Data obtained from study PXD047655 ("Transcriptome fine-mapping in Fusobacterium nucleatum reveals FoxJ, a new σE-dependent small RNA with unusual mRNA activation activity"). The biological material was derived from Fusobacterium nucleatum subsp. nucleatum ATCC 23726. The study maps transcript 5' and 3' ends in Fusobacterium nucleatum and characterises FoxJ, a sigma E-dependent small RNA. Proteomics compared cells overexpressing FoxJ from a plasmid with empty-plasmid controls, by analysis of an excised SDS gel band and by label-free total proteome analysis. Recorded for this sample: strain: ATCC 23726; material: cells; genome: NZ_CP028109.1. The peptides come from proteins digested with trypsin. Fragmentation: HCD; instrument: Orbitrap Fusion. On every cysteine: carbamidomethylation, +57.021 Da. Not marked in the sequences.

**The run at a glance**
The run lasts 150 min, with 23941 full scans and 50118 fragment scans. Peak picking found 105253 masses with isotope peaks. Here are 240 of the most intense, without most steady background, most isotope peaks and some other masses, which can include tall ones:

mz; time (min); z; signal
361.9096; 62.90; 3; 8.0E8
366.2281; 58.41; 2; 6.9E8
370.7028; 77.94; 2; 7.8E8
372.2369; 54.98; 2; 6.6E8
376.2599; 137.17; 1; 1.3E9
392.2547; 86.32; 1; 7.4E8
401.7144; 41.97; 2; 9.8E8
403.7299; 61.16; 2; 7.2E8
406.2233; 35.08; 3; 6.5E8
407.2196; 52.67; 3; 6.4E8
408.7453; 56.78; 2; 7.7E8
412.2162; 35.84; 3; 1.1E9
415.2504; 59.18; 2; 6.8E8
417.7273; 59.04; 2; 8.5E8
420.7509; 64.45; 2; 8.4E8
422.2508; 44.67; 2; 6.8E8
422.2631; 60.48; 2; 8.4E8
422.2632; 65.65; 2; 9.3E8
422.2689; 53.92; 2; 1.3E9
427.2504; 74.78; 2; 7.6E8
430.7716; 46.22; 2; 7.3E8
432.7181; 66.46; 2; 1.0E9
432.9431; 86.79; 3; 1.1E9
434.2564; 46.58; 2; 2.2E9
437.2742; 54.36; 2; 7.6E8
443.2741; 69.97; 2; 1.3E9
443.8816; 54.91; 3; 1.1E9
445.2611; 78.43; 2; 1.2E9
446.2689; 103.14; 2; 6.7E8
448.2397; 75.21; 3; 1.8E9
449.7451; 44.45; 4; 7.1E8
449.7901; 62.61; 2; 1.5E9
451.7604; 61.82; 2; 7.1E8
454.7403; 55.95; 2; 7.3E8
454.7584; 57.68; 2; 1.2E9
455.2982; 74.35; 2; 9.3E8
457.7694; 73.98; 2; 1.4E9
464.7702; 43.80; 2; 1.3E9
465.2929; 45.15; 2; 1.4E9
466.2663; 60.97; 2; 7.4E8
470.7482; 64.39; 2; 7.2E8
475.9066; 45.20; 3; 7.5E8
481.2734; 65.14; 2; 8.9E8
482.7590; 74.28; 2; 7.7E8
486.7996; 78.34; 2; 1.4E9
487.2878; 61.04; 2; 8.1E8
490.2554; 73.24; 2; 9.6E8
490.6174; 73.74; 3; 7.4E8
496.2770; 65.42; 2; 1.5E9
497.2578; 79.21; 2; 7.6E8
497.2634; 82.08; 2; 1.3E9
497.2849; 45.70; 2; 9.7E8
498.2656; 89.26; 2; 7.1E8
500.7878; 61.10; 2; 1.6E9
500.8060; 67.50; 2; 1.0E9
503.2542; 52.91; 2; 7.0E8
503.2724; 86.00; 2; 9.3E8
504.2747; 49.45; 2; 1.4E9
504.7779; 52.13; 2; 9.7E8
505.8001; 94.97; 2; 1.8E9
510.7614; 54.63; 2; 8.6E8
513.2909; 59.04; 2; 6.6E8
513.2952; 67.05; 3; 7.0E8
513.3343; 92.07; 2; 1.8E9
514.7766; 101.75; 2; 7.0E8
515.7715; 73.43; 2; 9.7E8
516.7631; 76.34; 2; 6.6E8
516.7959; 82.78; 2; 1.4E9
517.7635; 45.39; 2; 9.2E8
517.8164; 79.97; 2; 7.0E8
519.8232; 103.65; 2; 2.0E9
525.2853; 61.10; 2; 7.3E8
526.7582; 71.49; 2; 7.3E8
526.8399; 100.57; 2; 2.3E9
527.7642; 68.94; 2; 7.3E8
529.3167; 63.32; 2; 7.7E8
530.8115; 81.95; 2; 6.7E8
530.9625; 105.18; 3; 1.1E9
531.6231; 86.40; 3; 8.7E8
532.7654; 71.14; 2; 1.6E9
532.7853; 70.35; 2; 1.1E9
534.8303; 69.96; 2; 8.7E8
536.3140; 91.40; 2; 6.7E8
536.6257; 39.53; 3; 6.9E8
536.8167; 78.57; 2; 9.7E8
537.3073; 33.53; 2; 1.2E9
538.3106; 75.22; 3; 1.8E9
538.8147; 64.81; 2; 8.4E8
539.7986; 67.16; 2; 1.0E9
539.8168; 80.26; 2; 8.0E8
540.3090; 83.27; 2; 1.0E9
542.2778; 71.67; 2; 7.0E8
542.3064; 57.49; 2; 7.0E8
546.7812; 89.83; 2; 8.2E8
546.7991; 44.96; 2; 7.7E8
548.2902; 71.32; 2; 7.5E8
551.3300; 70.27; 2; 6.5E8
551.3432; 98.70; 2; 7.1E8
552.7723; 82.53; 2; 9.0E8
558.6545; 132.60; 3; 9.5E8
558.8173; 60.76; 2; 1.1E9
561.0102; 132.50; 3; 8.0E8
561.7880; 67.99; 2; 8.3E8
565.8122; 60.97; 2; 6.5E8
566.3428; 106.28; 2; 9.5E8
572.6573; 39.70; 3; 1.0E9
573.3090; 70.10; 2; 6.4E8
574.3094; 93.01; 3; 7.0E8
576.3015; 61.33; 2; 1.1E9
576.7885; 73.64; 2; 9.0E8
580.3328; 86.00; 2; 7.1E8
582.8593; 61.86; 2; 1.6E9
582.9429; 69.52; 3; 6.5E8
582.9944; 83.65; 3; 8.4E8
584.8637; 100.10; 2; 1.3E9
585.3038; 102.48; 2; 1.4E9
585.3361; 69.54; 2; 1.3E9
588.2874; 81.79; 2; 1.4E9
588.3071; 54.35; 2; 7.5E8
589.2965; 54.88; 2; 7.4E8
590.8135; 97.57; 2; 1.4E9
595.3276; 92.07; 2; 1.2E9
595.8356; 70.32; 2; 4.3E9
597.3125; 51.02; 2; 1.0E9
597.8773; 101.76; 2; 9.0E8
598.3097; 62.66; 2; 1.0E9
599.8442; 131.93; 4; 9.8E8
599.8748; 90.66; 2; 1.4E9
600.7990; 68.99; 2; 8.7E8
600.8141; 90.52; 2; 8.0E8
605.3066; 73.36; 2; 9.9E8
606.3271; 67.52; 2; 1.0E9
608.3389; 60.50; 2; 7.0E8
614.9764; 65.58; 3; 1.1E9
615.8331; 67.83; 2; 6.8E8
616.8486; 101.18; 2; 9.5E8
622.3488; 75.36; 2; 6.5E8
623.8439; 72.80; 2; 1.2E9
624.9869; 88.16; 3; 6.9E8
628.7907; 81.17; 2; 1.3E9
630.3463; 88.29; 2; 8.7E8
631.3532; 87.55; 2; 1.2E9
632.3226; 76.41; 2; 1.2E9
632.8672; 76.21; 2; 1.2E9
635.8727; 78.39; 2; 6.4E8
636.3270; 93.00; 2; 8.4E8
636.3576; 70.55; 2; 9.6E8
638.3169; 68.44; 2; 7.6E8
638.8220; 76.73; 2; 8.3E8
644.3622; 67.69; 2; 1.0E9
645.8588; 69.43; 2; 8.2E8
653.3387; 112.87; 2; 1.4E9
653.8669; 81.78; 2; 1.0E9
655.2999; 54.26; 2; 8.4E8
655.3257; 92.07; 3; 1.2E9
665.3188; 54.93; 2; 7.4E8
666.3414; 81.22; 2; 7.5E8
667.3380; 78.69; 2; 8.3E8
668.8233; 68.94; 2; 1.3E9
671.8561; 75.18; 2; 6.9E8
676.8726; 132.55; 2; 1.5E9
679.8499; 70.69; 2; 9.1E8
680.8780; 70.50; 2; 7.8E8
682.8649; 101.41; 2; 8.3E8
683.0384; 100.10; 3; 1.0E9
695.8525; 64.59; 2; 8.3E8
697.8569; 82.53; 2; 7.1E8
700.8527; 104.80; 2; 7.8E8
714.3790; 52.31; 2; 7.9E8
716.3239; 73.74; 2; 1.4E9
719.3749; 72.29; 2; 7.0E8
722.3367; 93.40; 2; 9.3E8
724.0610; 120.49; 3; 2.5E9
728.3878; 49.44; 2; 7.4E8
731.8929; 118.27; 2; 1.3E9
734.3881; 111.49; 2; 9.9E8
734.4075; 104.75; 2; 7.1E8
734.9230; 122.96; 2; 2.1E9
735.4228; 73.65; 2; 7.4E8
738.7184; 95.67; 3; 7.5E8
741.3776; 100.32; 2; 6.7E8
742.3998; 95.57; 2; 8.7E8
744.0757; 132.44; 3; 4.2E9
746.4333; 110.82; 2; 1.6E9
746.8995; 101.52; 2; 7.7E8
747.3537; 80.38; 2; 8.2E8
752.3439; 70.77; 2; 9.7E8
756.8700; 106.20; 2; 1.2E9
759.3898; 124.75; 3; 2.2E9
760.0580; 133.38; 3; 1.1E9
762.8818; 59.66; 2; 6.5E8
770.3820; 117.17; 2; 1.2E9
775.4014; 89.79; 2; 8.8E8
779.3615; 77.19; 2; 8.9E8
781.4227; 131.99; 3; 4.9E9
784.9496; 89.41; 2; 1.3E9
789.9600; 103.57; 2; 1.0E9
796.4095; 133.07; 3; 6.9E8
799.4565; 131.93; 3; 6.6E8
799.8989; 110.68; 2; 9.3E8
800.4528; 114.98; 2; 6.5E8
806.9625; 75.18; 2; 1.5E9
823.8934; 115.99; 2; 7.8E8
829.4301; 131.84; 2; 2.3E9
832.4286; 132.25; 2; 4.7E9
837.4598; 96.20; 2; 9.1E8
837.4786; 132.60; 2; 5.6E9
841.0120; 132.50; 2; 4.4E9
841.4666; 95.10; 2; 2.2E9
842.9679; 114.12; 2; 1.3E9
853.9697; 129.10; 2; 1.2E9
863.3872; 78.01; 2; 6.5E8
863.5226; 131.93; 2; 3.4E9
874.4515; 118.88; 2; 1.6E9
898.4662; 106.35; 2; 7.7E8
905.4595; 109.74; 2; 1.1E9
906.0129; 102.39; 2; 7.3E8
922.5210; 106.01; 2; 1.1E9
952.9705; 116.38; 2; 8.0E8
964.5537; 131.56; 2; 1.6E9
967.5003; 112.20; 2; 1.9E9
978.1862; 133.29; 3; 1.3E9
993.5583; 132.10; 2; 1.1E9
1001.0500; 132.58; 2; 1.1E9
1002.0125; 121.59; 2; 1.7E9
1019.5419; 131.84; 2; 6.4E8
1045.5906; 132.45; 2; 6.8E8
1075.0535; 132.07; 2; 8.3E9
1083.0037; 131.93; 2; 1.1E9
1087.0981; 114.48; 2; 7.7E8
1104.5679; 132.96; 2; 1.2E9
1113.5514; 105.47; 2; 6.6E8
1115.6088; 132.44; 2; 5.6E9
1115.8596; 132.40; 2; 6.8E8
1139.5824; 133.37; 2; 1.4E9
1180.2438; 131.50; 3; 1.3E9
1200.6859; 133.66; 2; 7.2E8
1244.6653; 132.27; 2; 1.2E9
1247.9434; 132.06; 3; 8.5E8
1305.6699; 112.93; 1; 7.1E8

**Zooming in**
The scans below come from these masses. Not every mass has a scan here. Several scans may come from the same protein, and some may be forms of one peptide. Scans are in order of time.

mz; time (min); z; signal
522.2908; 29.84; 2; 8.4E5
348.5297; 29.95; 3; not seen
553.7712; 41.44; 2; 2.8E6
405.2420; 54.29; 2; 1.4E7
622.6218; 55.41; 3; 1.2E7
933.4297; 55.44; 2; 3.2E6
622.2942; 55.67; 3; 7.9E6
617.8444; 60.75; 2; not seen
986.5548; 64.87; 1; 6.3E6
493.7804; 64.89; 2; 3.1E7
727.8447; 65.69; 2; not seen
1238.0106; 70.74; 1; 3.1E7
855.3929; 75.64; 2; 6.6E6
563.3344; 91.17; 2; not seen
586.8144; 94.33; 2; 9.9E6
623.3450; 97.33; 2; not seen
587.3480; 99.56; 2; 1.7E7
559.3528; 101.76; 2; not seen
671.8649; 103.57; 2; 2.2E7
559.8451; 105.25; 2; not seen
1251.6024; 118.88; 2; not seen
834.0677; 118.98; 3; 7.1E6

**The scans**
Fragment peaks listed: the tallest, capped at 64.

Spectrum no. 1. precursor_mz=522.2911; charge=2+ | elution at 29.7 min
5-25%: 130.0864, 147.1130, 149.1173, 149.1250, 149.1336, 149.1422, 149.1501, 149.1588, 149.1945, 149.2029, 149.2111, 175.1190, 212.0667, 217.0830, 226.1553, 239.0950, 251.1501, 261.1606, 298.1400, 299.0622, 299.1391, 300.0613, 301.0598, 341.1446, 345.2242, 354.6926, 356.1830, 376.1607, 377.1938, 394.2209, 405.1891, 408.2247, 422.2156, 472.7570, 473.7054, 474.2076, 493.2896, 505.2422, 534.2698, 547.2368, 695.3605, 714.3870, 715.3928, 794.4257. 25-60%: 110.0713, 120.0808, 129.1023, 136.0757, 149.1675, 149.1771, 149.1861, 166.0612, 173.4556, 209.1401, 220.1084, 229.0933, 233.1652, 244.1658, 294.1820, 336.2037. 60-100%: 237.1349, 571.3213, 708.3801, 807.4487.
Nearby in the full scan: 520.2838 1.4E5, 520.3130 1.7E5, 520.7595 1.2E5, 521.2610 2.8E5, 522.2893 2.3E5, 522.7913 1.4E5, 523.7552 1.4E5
Likeliest peptide: VHVHPEAVR (0.99)
Ions assigned: b2 = 237.1349 | y5 = 571.3213 | y6 = 708.3801 | y7 = 807.4487 | imm(H) = 110.0713 | b3 = 336.2037 | a2 = 209.1401 | y1 = 175.1190 | y3 = 345.2242 | int PEA = 298.1400 | y8²⁺ = 472.7570 | y6²⁺ = 354.6926

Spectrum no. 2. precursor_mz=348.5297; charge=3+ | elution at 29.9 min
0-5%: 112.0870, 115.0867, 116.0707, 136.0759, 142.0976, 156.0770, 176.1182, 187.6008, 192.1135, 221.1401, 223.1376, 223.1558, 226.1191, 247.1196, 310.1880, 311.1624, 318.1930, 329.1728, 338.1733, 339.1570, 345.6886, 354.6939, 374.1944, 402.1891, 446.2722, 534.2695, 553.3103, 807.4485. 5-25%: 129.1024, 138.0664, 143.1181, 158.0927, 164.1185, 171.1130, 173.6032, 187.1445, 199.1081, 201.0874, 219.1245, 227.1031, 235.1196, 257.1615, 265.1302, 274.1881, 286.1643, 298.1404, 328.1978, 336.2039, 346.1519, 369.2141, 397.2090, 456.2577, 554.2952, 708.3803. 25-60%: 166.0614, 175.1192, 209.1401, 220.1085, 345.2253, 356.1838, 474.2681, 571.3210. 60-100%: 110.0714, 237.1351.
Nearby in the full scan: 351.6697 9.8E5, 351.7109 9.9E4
Same neutral mass as scan 1, at another charge and at about the same time. Recurring here: that scan's b2, b3, y1, y3, y5, y6, y6²⁺ and y7.
Likeliest peptide: VHVHPEAVR (0.99)
Ions assigned: imm(H) = 110.0714 | b2 = 237.1351 | a2 = 209.1401 | y5 = 571.3210 | y4 = 474.2681 | y3 = 345.2253 | y1 = 175.1192 | int PEA = 298.1404 | int PE-CO = 199.1081 | int PE = 227.1031 | b3 = 336.2039 | y6 = 708.3803 | y4-H2O = 456.2577 | y1-NH3 = 158.0927 | y2-NH3 = 257.1615 | y5²⁺ = 286.1643 | int AV-CO = 143.1181 | y5-NH3 = 554.2952 | int HP = 235.1196 | b2-H2O = 219.1245 | int EA = 201.0874 | y2 = 274.1881 | int AV = 171.1130 | y3-NH3 = 328.1978 | int PEAV = 397.2090 | int HVH = 374.1944 | y6-H2O²⁺ = 345.6886 | y7 = 807.4485 | imm(R-NH3) = 112.0870 | b3-H2O = 318.1930 | y5-H2O = 553.3103 | y6²⁺ = 354.6939

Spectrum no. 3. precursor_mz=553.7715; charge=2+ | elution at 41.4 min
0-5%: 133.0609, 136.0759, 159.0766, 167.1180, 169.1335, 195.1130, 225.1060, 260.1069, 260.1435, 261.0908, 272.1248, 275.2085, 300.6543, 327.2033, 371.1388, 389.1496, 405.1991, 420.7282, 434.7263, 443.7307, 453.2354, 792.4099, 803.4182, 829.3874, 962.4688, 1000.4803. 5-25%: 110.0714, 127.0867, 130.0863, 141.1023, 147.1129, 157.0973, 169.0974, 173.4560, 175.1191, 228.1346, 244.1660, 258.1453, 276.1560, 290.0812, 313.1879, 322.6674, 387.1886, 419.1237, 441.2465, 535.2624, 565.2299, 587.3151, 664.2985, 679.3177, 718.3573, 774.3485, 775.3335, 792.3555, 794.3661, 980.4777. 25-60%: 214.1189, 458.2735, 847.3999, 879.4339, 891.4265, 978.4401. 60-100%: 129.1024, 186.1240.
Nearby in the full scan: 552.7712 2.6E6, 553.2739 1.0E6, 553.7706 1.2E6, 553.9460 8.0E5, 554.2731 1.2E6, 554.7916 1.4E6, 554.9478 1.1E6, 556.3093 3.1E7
Likeliest peptide: KMEMEPVSR (0.99)
Ions assigned: y7 = 847.3999 | y8 = 978.4401 | y4 = 458.2735 | y6 = 718.3573 | y1 = 175.1191 | y4-NH3 = 441.2465 | y5 = 587.3151 | y7-H2O = 829.3874 | b2 = 260.1435
Further peaks fit a co-eluting peptide: NVVQVCEEK (2+, m/z 552.77): y1 = 147.1129 | b2 = 214.1189 | y2 = 276.1560 | b3 = 313.1879 | y3 = 405.1991 | y4 = 565.2299 | y5 = 664.2985 | y6 = 792.3555 | y7 = 891.4265

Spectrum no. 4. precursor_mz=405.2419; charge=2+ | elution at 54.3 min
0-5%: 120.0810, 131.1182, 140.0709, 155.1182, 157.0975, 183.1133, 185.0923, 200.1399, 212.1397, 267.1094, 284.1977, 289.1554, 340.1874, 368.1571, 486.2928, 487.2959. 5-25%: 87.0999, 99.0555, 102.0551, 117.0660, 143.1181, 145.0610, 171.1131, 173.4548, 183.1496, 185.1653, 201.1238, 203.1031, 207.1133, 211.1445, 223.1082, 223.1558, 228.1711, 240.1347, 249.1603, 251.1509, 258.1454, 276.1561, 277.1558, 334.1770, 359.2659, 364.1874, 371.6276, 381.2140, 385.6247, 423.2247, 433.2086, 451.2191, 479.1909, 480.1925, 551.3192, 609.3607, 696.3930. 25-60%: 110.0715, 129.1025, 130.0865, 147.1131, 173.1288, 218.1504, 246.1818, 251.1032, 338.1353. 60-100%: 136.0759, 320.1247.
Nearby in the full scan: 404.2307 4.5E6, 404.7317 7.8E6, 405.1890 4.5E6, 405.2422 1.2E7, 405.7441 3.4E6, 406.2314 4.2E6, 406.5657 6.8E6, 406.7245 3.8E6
Likeliest peptide: ISSYLVK (0.80); else another sequence or form (0.20)
Ions assigned: imm(Y) = 136.0759 | int SSY-H2O = 320.1247 | y1 = 147.1131 | y1-H2O = 129.1025 | int SSY = 338.1353 | y1-NH3 = 130.0865 | a2 = 173.1288 | y2 = 246.1818 | b4 = 451.2191 | y6 = 696.3930 | int SYL = 364.1874 | b2 = 201.1238 | y3 = 359.2659 | a4 = 423.2247 | y5 = 609.3607 | y2-H2O = 228.1711 | b4-H2O = 433.2086 | b2-H2O = 183.1133 | y6-NH3²⁺ = 340.1874

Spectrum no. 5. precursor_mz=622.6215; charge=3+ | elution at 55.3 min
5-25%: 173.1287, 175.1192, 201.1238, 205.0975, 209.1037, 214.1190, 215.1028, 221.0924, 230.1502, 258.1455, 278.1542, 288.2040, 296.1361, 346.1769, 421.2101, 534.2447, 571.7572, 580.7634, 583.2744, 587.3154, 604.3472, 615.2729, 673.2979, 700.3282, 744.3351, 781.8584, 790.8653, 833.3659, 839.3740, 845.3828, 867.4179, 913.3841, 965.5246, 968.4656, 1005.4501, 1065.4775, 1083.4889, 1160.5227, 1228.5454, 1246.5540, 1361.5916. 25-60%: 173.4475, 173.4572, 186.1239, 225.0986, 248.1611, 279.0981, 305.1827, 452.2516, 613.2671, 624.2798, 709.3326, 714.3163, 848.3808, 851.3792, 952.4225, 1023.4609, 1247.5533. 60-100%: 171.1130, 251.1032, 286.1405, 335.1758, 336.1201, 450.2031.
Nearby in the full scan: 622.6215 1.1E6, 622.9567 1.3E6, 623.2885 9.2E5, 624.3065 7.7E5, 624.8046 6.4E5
Likeliest peptide: AVDYGLSHATHTYN(+0.98)GMK (0.99)
Ions assigned: b2 = 171.1130 | y3 = 335.1758 | y4 = 450.2031 | int DY-CO = 251.1032 | int DYG = 336.1201 | b3 = 286.1405 | y9 = 1023.4609 | y13²⁺ = 709.3326 | y8 = 952.4225 | y15²⁺ = 848.3808 | y6 = 714.3163 | y11²⁺ = 624.2798 | y7 = 851.3792 | int DY = 279.0981 | y5 = 613.2671 | int SH = 225.0986 | y11 = 1247.5533 | y14²⁺ = 790.8653 | y10 = 1160.5227 | y9-H2O = 1005.4501 | y10²⁺ = 580.7634 | y2 = 278.1542 | y11-H2O²⁺ = 615.2729 | y15-H2O²⁺ = 839.3740 | int LS-CO = 173.1287 | y7-H2O = 833.3659 | a3 = 258.1455 | y10-H2O²⁺ = 571.7572 | int SHA = 296.1361 | y13-H2O²⁺ = 700.3282 | int HA = 209.1037 | int LS = 201.1238 | int VD = 215.1028 | int YG = 221.0924 | int YGLS = 421.2101 | y14-H2O²⁺ = 781.8584

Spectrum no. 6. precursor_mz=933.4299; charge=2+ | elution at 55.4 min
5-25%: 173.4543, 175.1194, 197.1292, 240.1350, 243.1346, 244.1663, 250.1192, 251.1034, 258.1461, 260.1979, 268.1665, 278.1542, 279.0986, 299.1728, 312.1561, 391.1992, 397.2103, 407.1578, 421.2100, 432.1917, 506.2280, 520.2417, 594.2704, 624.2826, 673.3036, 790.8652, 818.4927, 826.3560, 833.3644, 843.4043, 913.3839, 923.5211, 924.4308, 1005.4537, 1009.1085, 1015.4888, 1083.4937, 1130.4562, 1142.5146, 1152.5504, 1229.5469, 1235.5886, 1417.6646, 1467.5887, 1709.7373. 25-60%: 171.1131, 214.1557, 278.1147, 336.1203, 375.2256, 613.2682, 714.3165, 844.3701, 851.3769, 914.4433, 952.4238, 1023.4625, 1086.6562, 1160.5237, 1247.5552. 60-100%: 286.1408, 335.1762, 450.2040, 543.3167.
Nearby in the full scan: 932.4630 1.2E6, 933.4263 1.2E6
The same neutral mass as scan 5, in a different charge state and at about the same time. Recurring here: scan 5's y6, y7, y8, y9, y10, y11, y11²⁺ and y14²⁺.
Likeliest peptide: AVDYGLSHATHTYN(+0.98)GMK (0.99)
Ions assigned: y4 = 450.2040 | y3 = 335.1762 | b3 = 286.1408 | y5 = 613.2682 | y11 = 1247.5552 | int DYG = 336.1203 | b2 = 171.1131 | y9 = 1023.4625 | y6 = 714.3165 | y10 = 1160.5237 | y8 = 952.4238 | b9 = 914.4433 | y7 = 851.3769 | y2 = 278.1542 | b10 = 1015.4888 | int DY-CO = 251.1034 | y13 = 1417.6646 | b8 = 843.4043 | y11-H2O = 1229.5469 | y14²⁺ = 790.8652 | b5 = 506.2280 | int YGLS = 421.2100 | y11²⁺ = 624.2826 | y9-H2O = 1005.4537 | y7-H2O = 833.3644 | int DY = 279.0986 | y4-H2O = 432.1917 | b12-H2O = 1235.5886 | a3 = 258.1461 | y10-H2O = 1142.5146 | p-H2O²⁺ = 924.4308 | b11 = 1152.5504

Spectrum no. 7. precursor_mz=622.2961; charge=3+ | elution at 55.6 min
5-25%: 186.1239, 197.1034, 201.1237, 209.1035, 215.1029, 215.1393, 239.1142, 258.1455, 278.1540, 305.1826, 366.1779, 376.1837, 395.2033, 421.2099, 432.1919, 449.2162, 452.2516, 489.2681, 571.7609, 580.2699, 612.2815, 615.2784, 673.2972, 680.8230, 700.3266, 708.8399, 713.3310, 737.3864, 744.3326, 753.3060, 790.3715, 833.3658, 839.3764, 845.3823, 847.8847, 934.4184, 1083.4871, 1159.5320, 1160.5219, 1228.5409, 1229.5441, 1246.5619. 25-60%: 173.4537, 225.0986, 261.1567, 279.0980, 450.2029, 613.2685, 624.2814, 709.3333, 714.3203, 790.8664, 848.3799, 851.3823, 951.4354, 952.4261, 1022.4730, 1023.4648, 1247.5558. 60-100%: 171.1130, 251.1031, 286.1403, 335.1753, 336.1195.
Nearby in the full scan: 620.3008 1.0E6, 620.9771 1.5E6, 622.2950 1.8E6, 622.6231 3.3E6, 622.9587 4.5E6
Compared with scan 5, this peptide measures about 0.98 Da lighter. The peaks in common include that scan's b2, b3, y2 and y3. Moved by the same mass: that scan's y4 to 449.2162, y5 to 612.2815, y6 to 713.3310, y8 to 951.4354, y9 to 1022.4730.
Likeliest peptide: AVDYGLSHATHTYNGMK (0.99)
Ions assigned: b2 = 171.1130 | int DY-CO = 251.1031 | y3 = 335.1753 | int DYG = 336.1195 | b3 = 286.1403 | y15²⁺ 13C = 848.3799 | y9 = 1022.4730 | int DY = 279.0980 | y8 = 951.4354 | y11 13C = 1247.5558 | int SH = 225.0986 | y2 = 278.1540 | y15²⁺ = 847.8847 | y6 = 713.3310 | y11 = 1246.5619 | int VD = 215.1029 | int TH = 239.1142 | y13-NH3²⁺ = 700.3266 | y14²⁺ = 790.3715 | y10²⁺ = 580.2699 | y15-NH3²⁺ = 839.3764 | y5 = 612.2815 | y8-NH3 = 934.4184 | y7-NH3 = 833.3658 | y4-NH3 = 432.1919 | int LS = 201.1237 | y11-NH3²⁺ = 615.2784 | a3 = 258.1455 | y4 = 449.2162 | int GLSH = 395.2033 | y10 = 1159.5320 | int YGLS = 421.2099 | int SH-CO = 197.1034 | int HA = 209.1035 | y10-NH3²⁺ = 571.7609 | y11-NH3 = 1229.5441

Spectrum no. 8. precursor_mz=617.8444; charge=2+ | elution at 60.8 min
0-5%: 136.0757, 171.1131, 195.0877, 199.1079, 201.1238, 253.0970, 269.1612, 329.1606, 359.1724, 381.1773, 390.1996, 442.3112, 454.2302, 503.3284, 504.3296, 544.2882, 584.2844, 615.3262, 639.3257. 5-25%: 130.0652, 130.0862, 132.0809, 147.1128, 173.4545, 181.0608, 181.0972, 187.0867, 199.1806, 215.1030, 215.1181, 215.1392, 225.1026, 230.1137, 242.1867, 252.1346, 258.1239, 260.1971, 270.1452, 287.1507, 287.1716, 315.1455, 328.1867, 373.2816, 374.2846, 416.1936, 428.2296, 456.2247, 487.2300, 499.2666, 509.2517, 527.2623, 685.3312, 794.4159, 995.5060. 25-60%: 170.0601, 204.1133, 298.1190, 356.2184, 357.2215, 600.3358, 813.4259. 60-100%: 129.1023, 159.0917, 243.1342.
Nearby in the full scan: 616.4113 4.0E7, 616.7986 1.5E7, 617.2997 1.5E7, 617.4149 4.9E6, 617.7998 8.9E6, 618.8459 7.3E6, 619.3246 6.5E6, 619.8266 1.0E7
Likeliest peptide: VDIIGHPLNEK (0.90)
Ions assigned: y1-H2O = 129.1023 | y5 = 600.3358 | y1 = 147.1128 | y7 = 794.4159 | y1-NH3 = 130.0862 | b2 = 215.1030 | b3 = 328.1867 | y3 = 390.1996

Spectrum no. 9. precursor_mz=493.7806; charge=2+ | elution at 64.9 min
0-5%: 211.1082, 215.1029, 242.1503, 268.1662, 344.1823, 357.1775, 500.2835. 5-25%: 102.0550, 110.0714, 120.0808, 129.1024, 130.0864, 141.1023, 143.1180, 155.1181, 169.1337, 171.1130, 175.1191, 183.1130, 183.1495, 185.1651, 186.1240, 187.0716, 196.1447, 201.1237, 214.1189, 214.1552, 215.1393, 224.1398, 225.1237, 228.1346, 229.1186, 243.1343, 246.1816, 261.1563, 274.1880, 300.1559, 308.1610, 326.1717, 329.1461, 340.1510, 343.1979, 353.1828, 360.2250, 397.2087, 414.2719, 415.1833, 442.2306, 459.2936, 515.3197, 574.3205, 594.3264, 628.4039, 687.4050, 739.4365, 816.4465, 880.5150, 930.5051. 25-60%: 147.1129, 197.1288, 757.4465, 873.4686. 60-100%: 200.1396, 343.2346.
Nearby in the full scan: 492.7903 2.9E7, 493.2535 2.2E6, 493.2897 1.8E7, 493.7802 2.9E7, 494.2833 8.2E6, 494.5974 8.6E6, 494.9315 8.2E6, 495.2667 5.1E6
Likeliest peptide: LGELDVNVK (0.99)
Ions assigned: y1 = 147.1129 | y8 = 873.4686 | y3 = 360.2250 | b2 = 171.1130 | y1-H2O = 129.1024 | y5 = 574.3205 | y4 = 459.2936 | y2 = 246.1816 | imm(E) = 102.0550 | y6 = 687.4050 | y1-NH3 = 130.0864 | int DVN = 329.1461 | b3 = 300.1559 | y3-NH3 = 343.1979 | a2 = 143.1180 | int GELD = 415.1833 | y7 = 816.4465 | int LDVN = 442.2306
Further peaks fit a co-eluting peptide: NIELTAPVK (2+, m/z 492.79): b2 = 228.1346 | y3 = 343.2346 | b3 = 357.1775 | y4 = 414.2719 | y5 = 515.3197 | y6 = 628.4039 | y7 = 757.4465

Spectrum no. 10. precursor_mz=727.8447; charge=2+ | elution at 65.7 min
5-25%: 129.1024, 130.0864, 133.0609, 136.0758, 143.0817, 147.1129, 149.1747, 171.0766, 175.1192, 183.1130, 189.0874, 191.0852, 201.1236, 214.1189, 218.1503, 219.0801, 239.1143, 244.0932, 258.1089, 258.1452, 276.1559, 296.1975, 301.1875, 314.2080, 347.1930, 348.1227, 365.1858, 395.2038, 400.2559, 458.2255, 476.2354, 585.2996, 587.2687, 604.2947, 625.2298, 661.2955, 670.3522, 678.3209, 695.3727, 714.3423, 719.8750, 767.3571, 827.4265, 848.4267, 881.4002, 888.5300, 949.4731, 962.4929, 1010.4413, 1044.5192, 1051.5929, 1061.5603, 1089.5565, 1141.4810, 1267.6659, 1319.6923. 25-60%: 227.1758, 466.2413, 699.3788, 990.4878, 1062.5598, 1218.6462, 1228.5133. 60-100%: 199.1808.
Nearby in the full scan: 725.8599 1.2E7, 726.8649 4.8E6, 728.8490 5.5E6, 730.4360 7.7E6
Likeliest peptide: LISMENYQEAEK (0.99)
Ions assigned: a2 = 199.1808 | y10 = 1228.5133 | b2 = 227.1758 | y1 = 147.1129 | y1-H2O = 129.1024 | imm(Y) = 136.0758 | y8 = 1010.4413 | y7 = 881.4002 | y4 = 476.2354 | y1-NH3 = 130.0864 | y6 = 767.3571 | y5 = 604.2947 | y3 = 347.1930 | b3 = 314.2080 | y5-NH3 = 587.2687 | y4-H2O = 458.2255 | b3-H2O = 296.1975 | y2-H2O = 258.1452 | y9 = 1141.4810 | y2 = 276.1559 | int SME = 348.1227
Further peaks fit a co-eluting peptide: ALREDELYVM(+15.99)AK (2+, m/z 727.37): y2 = 218.1503 | y3 = 365.1858 | b5 = 585.2996 | b6 = 714.3423 | b7 = 827.4265 | b8 = 990.4878 | b9 = 1089.5565

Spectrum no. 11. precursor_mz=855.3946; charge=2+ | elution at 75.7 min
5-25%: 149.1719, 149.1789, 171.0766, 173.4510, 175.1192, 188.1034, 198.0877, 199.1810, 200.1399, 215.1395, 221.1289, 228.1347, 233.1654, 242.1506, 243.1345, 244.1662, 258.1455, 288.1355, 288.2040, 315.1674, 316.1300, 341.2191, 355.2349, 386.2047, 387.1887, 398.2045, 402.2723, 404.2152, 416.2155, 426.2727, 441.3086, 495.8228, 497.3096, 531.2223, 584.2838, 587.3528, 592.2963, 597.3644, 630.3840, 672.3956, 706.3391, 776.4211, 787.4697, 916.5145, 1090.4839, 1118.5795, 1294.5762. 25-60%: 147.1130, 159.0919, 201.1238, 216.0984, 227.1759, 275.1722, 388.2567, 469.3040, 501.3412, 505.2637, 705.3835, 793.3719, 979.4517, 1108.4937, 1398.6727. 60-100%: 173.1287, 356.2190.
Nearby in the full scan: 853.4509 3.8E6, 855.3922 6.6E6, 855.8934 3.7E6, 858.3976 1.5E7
Likeliest peptide: SINTWEWSNSTQEK (0.99)
Ions assigned: a2 = 173.1287 | y8 = 979.4517 | y7 = 793.3719 | b2 = 201.1238 | y9 = 1108.4937 | imm(W) = 159.0919 | int NT = 216.0984 | y1 = 147.1130 | y4 = 505.2637 | y10 = 1294.5762 | y6 = 706.3391 | int IN-CO = 200.1399 | y5 = 592.2963 | int NT-H2O = 198.0877 | int IN = 228.1347 | b3 = 315.1674 | int NT-CO = 188.1034 | y3-NH3 = 387.1887 | b4 = 416.2155 | y2-H2O = 258.1455 | b4-H2O = 398.2045 | y3-H2O = 386.2047 | y9-H2O = 1090.4839 | int WE = 316.1300 | int TW = 288.1355 | y3 = 404.2152 | b5-H2O = 584.2838 | int NTWE = 531.2223

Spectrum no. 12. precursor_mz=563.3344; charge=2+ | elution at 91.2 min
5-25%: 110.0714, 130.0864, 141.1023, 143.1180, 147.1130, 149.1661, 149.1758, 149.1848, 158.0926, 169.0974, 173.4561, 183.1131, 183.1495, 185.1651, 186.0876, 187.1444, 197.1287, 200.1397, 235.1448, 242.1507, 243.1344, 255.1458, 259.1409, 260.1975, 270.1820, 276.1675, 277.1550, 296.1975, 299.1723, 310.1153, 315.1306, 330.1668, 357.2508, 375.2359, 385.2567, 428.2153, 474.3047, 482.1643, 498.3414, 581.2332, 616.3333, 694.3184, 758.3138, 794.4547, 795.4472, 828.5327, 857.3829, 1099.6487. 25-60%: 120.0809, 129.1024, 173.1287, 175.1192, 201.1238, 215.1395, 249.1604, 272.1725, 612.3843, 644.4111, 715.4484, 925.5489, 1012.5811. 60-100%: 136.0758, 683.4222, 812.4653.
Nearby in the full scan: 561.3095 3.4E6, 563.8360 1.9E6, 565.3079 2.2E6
Likeliest peptide: LSLEANLLPR (0.99)
Ions assigned: y6 = 683.4222 | y7 = 812.4653 | a2 = 173.1287 | y2 = 272.1725 | y9 = 1012.5811 | y5 = 612.3843 | y8 = 925.5489 | b2 = 201.1238 | y1 = 175.1192 | int LE-CO = 215.1395 | y2-NH3 = 255.1458 | y3 = 385.2567 | y4 = 498.3414 | int LE = 243.1344 | b3-H2O = 296.1975 | b2-H2O = 183.1131 | y7-H2O = 794.4547 | int ANL = 299.1723 | int AN = 186.0876 | int SLE = 330.1668 | int LEAN = 428.2153 | int EAN = 315.1306 | y1-NH3 = 158.0926

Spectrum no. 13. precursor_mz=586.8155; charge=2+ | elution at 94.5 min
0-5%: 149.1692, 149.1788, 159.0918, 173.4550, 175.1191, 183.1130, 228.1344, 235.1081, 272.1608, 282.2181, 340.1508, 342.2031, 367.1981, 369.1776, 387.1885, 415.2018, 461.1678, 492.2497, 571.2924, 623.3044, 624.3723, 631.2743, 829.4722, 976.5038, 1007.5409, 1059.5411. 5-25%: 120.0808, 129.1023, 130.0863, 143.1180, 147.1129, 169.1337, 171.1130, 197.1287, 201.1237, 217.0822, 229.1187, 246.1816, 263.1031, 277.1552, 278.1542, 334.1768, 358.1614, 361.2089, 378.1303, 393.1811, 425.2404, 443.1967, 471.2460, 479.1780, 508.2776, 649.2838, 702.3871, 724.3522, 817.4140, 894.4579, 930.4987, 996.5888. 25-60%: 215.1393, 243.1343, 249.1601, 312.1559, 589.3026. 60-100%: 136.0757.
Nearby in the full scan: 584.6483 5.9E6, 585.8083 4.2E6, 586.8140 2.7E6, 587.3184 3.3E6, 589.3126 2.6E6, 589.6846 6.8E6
Likeliest peptide: IEIDIPVDMK (0.99)
Ions assigned: y5 = 589.3026 | a2 = 215.1393 | b2 = 243.1343 | int PVD = 312.1559 | y1 = 147.1129 | y2 = 278.1542 | y3 = 393.1811 | y1-H2O = 129.1023 | y6 = 702.3871 | y8 = 930.4987 | y7 = 817.4140 | y1-NH3 = 130.0863 | int PVDM = 443.1967 | int EID = 358.1614 | b4 = 471.2460 | int DIPV = 425.2404 | int EID-H2O = 340.1508 | y5-H2O = 571.2924 | int IDI = 342.2031 | y4 = 492.2497 | y9 = 1059.5411

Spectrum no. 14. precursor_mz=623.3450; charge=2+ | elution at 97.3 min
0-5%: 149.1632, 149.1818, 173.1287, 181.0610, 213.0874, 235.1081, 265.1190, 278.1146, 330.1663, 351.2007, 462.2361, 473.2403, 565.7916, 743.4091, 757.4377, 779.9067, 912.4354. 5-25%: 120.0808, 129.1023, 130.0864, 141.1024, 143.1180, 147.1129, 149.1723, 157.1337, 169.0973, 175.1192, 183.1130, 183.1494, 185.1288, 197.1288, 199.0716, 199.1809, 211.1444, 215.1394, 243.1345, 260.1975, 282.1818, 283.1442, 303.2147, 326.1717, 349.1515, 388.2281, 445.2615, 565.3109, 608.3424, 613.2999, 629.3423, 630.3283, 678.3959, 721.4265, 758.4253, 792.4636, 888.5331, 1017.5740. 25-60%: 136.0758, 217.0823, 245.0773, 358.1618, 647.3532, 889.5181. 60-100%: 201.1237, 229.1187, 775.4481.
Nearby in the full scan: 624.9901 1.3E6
Likeliest peptide: DLEIPLFDRK (0.99)
Ions assigned: y6 = 775.4481 | a2 = 201.1237 | b2 = 229.1187 | b3 = 358.1618 | imm(F) = 120.0808 | y1-H2O = 129.1023 | y2 = 303.2147 | y1 = 147.1129 | y6²⁺ = 388.2281 | int IP-CO = 183.1494 | int LE-CO = 215.1394 | int IP = 211.1444 | y5 = 678.3959 | y6-NH3 = 758.4253 | y4 = 565.3109 | y7 = 888.5331 | y1-NH3 = 130.0864 | y8 = 1017.5740 | int PLFDR = 629.3423 | int LE = 243.1345 | y6-H2O = 757.4377 | a3 = 330.1663 | int PLFD = 473.2403
Further peaks fit a co-eluting peptide: DELPAIYNALK (2+, m/z 623.84): b2 = 245.0773 | y2 = 260.1975 | y5 = 608.3424 | y6 = 721.4265 | y7 = 792.4636 | y8 = 889.5181

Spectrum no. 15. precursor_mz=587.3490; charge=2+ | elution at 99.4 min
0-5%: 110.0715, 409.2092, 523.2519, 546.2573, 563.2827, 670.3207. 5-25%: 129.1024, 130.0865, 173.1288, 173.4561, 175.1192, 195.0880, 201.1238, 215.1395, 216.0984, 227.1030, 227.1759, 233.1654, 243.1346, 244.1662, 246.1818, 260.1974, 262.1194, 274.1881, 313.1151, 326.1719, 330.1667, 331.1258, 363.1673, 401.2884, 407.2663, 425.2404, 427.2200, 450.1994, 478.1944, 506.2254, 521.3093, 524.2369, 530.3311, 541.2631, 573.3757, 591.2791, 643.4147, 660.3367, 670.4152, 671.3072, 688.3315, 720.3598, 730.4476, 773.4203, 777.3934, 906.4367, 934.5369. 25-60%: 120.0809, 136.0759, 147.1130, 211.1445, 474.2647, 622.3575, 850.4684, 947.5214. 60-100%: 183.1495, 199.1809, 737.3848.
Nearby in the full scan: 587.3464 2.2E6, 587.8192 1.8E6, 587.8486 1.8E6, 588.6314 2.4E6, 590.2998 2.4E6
Likeliest peptide: IIPIDTNFLK (0.99)
Ions assigned: a2 = 199.1809 | y6 = 737.3848 | int IP-CO = 183.1495 | y8 = 947.5214 | y7 = 850.4684 | imm(F) = 120.0809 | y5 = 622.3575 | y8²⁺ = 474.2647 | int IP = 211.1445 | y1 = 147.1130 | int PIDTNF = 688.3315 | int PID = 326.1719 | int DTNF = 478.1944 | y1-H2O = 129.1024 | b2 = 227.1759 | int PIDTN = 541.2631 | int DTN = 331.1258 | y3 = 407.2663 | y1-NH3 = 130.0865 | y2 = 260.1974 | y4 = 521.3093 | int TNF = 363.1673 | int PIDT = 427.2200 | int TN = 216.0984 | int IDT = 330.1667 | int DTN-H2O = 313.1151 | y6-NH3 = 720.3598 | int NF = 262.1194
Further peaks fit a co-eluting peptide: GHETFAGEGFSLELIR (3+, m/z 588.30): y1 = 175.1192 | b2 = 195.0880 | y3 = 401.2884 | y4 = 530.3311 | y5 = 643.4147 | y6 = 730.4476 | y8 = 934.5369

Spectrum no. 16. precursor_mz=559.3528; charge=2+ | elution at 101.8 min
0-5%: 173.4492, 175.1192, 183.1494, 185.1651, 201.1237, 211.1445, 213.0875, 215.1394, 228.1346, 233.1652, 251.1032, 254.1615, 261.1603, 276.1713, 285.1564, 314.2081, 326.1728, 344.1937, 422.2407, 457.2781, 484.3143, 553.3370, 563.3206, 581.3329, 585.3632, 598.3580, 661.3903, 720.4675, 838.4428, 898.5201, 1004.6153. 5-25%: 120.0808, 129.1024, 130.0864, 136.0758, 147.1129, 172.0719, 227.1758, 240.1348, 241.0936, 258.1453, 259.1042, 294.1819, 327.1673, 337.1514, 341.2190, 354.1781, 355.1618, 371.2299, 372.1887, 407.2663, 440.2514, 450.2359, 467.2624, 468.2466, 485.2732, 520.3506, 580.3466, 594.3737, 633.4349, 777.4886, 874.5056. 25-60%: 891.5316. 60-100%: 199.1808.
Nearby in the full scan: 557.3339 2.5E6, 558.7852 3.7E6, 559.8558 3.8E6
Likeliest peptide: LINGSILIFK (0.99)
Ions assigned: a2 = 199.1808 | y8 = 891.5316 | y2 = 294.1819 | b2 = 227.1758 | b5 = 485.2732 | imm(F) = 120.0808 | y3 = 407.2663 | int INGS = 372.1887 | b5-NH3 = 468.2466 | y4 = 520.3506 | int NGS-H2O = 241.0936 | y1 = 147.1129 | y1-H2O = 129.1024 | int GSIL = 371.2299 | y7 = 777.4886 | b5-H2O = 467.2624 | int NGS = 259.1042 | int GSI-H2O = 240.1348 | int GSI = 258.1453 | int NG = 172.0719 | b3 = 341.2190 | b6-H2O = 580.3466 | y1-NH3 = 130.0864 | y5 = 633.4349 | y8-NH3 = 874.5056 | a5 = 457.2781 | b6 = 598.3580 | int IF-CO = 233.1652 | int IN = 228.1346 | b6-NH3 = 581.3329 | y2-H2O = 276.1713 | y6 = 720.4675 | int IF = 261.1603 | int SI = 201.1237 | int SIL = 314.2081 | y9 = 1004.6153 | int ING = 285.1564

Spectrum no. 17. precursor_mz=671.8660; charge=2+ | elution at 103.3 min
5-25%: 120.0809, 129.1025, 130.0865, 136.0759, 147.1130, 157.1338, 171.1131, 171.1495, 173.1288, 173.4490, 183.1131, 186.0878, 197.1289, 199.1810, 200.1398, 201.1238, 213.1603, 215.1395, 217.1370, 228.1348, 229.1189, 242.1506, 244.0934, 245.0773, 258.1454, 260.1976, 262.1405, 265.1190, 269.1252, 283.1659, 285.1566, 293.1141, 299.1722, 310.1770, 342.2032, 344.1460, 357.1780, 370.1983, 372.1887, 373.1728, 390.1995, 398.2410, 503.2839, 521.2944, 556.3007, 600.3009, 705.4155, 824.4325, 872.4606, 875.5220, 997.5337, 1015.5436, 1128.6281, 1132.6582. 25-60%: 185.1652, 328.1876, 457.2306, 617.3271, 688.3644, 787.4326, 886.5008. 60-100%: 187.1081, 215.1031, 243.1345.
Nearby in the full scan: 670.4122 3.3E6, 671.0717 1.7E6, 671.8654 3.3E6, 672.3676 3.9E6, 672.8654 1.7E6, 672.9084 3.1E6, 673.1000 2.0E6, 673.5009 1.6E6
Likeliest peptide: DVLEVVANLQDK (0.99)
Ions assigned: a2 = 187.1081 | b2 = 215.1031 | int LE = 243.1345 | y7 = 787.4326 | y6 = 688.3644 | y8 = 886.5008 | b3 = 328.1876 | b4 = 457.2306 | y5 = 617.3271 | int VL-CO = 185.1652 | y1 = 147.1130 | int LE-CO = 215.1395 | y9 = 1015.5436 | y4 = 503.2839 | y3 = 390.1995 | y3-NH3 = 373.1728 | y1-H2O = 129.1025 | int VLE = 342.2032 | int VAN = 285.1566 | y2 = 262.1405 | int LQ = 242.1506 | int EV-CO = 201.1238 | int VL = 213.1603 | y3-H2O = 372.1887 | int ANL = 299.1722 | y1-NH3 = 130.0865 | int AN = 186.0878 | int VANL = 398.2410 | int EV = 229.1189 | int NL = 228.1348 | b3-H2O = 310.1770 | b5 = 556.3007 | int VA = 171.1131 | y10 = 1128.6281 | y5-NH3 = 600.3009 | int LQD = 357.1780 | y9-H2O = 997.5337 | int NL-CO = 200.1398 | int QD = 244.0934

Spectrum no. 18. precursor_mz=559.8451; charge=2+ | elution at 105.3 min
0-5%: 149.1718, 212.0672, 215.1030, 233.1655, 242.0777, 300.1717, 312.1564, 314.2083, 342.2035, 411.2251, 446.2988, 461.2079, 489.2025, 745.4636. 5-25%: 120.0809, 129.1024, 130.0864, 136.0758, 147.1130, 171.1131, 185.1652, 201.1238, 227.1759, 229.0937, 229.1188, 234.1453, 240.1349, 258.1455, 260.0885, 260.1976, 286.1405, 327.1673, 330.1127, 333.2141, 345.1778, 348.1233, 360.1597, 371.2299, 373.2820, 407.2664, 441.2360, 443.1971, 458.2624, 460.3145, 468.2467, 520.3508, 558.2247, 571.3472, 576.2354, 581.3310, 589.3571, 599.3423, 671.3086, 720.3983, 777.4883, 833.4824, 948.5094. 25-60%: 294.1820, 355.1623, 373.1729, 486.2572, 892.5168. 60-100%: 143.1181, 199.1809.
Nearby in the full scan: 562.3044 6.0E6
Against scan 16, the neutral mass is about 0.98 Da heavier. Recurring here: that scan's b2, y1, y2, y3, y4 and y7. Moved by the same mass: scan 16's b3 to 342.2035, b5 to 486.2572, b6 to 599.3423, y8 to 892.5168.
Likeliest peptide: LIN(+0.98)GSILIFK (0.99)
Ions assigned: a2 = 199.1809 | b5 = 486.2572 | y8 = 892.5168 | int IN(+0.98)GS = 373.1729 | y2 = 294.1820 | int IN(+0.98)G = 286.1405 | b2 = 227.1759 | y1 = 147.1130 | b5-H2O = 468.2467 | y1-H2O = 129.1024 | y3 = 407.2664 | a5 = 458.2624 | imm(F) = 120.0809 | y4 = 520.3508 | int GSIL = 371.2299 | int N(+0.98)GS = 260.0885 | y7 = 777.4883 | y1-NH3 = 130.0864 | b6-H2O = 581.3310 | b6 = 599.3423 | int GSI = 258.1455 | int GSI-H2O = 240.1349 | a6 = 571.3472 | int N(+0.98)GS-H2O = 242.0777 | b3 = 342.2035 | a3 = 314.2083

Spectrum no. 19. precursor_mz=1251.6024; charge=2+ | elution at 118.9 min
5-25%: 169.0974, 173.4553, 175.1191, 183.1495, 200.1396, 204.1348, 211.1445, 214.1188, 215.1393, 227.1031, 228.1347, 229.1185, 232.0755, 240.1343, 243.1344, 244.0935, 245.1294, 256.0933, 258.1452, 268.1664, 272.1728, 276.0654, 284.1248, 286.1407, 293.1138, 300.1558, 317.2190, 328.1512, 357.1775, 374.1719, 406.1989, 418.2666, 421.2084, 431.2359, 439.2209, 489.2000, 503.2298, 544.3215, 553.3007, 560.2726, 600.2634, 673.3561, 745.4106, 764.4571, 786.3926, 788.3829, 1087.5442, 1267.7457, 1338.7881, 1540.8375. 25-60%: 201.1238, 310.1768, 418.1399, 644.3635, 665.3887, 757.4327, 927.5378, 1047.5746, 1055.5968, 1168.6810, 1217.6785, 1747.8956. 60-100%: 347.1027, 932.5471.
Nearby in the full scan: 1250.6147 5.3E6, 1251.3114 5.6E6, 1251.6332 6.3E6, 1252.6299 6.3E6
Likeliest peptide: DIEGANIFGVHMEGPYFAIEYK with an M+2 precursor (0.45); else IEMDDEEYRFNTMGKLNQLR (0.10); else another sequence or form (0.45)
More than one peptide fits the precursor and some of the fragments.
Ions assigned, taking the likeliest candidate: a2 = 201.1238 | y2 = 310.1768 | b2 = 229.1185 | y3-H2O = 421.2084 | b6 = 600.2634 | y3 = 439.2209 | y9 = 1087.5442

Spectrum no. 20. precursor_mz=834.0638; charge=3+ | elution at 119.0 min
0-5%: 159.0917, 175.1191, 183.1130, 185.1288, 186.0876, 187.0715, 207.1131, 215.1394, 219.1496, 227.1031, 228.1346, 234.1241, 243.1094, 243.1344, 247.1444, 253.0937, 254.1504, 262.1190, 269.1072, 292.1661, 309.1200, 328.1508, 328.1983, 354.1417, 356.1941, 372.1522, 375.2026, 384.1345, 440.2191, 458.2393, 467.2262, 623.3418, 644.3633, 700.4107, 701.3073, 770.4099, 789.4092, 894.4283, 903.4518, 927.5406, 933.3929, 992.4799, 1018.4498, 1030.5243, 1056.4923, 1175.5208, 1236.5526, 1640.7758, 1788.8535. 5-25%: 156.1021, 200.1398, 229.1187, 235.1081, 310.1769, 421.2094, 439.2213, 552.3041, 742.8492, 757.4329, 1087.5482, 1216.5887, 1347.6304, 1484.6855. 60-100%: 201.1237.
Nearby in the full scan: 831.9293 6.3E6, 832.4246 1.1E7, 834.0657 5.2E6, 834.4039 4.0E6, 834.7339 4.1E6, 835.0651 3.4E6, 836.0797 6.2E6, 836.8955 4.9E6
Likeliest peptide: DIEGANIFGVHMEGPYFAIEYK (0.99)
Ions assigned: a2 = 201.1237 | b2 = 229.1187 | y2 = 310.1769 | y3-H2O = 421.2094 | y9 = 1087.5482 | y12 = 1484.6855 | y10 = 1216.5887 | y11 = 1347.6304 | y3 = 439.2213 | int NI-CO = 200.1398 | y4 = 552.3041 | y12²⁺ = 742.8492 | y5 = 623.3418 | int NI = 228.1346 | int GAN = 243.1094 | y15²⁺ = 894.4283 | int IE = 243.1344 | y6 = 770.4099 | int AN = 186.0876 | int NIF = 375.2026 | y8 = 1030.5243 | int HM = 269.1072 | int EG = 187.0715 | y2-H2O = 292.1661 | y14 = 1640.7758 | int EGAN = 372.1522 | int IE-CO = 215.1394 | int AI = 185.1288 | y7-H2O²⁺ = 458.2393 | int GANI = 356.1941

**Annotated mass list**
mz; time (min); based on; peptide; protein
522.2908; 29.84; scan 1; VHVHPEAVR; nagA
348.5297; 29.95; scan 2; VHVHPEAVR; nagA
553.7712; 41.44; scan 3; KMEMEPVSR; AlwI restriction endonuclease (D5REZ4)
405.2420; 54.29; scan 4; ISSYLVK (uncertain); nagA, if the peptide is right
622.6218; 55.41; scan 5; AVDYGLSHATHTYN(+0.98)GMK; nagA
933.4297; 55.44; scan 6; AVDYGLSHATHTYN(+0.98)GMK; nagA
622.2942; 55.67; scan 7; AVDYGLSHATHTYNGMK; nagA
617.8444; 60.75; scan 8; VDIIGHPLNEK; LysR substrate binding domain protein (D5RCV6)
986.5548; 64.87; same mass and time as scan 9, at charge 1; LGELDVNVK; nagA
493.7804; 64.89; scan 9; LGELDVNVK; nagA
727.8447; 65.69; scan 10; LISMENYQEAEK; AlwI restriction endonuclease (D5REZ4)
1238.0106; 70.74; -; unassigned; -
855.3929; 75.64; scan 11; SINTWEWSNSTQEK; AlwI restriction endonuclease (D5REZ4)
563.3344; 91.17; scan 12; LSLEANLLPR; AlwI restriction endonuclease (D5REZ4)
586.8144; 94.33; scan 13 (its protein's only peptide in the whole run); IEIDIPVDMK; rluD (rests on one peptide)
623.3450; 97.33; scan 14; DLEIPLFDRK; LysR substrate binding domain protein (D5RCV6)
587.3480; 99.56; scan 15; IIPIDTNFLK; AlwI restriction endonuclease (D5REZ4)
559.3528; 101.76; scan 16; LINGSILIFK; nagA
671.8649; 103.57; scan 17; DVLEVVANLQDK; nagA
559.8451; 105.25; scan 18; LIN(+0.98)GSILIFK; nagA
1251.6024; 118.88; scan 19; DIEGANIFGVHMEGPYFAIEYK with an M+2 precursor (only a guess); nagA, if the peptide is right
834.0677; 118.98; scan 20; DIEGANIFGVHMEGPYFAIEYK; nagA

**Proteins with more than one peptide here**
- Scans 1, 2, 5, 6, 7, 9, 16, 17, 18 and 20: 6 peptides of N-acetylglucosamine-6-phosphate deacetylase (nagA, D5RCG4). These scans cover residues 17-26, 109-142, 210-226, 254-262 and 292-300 of its 386 residues. Scans 4 and 19 may belong here too.
- Scans 3, 10, 11, 12 and 15: 5 peptides of AlwI restriction endonuclease (HMPREF0397_1779, D5REZ4). These scans cover residues 40-53, 200-211, 497-506, 545-553 and 604-613 of its 657 residues.
- Scans 8 and 14: 2 peptides of LysR substrate binding domain protein (HMPREF0397_1041, D5RCV6). These scans cover residues 42-51 and 243-253 of its 295 residues.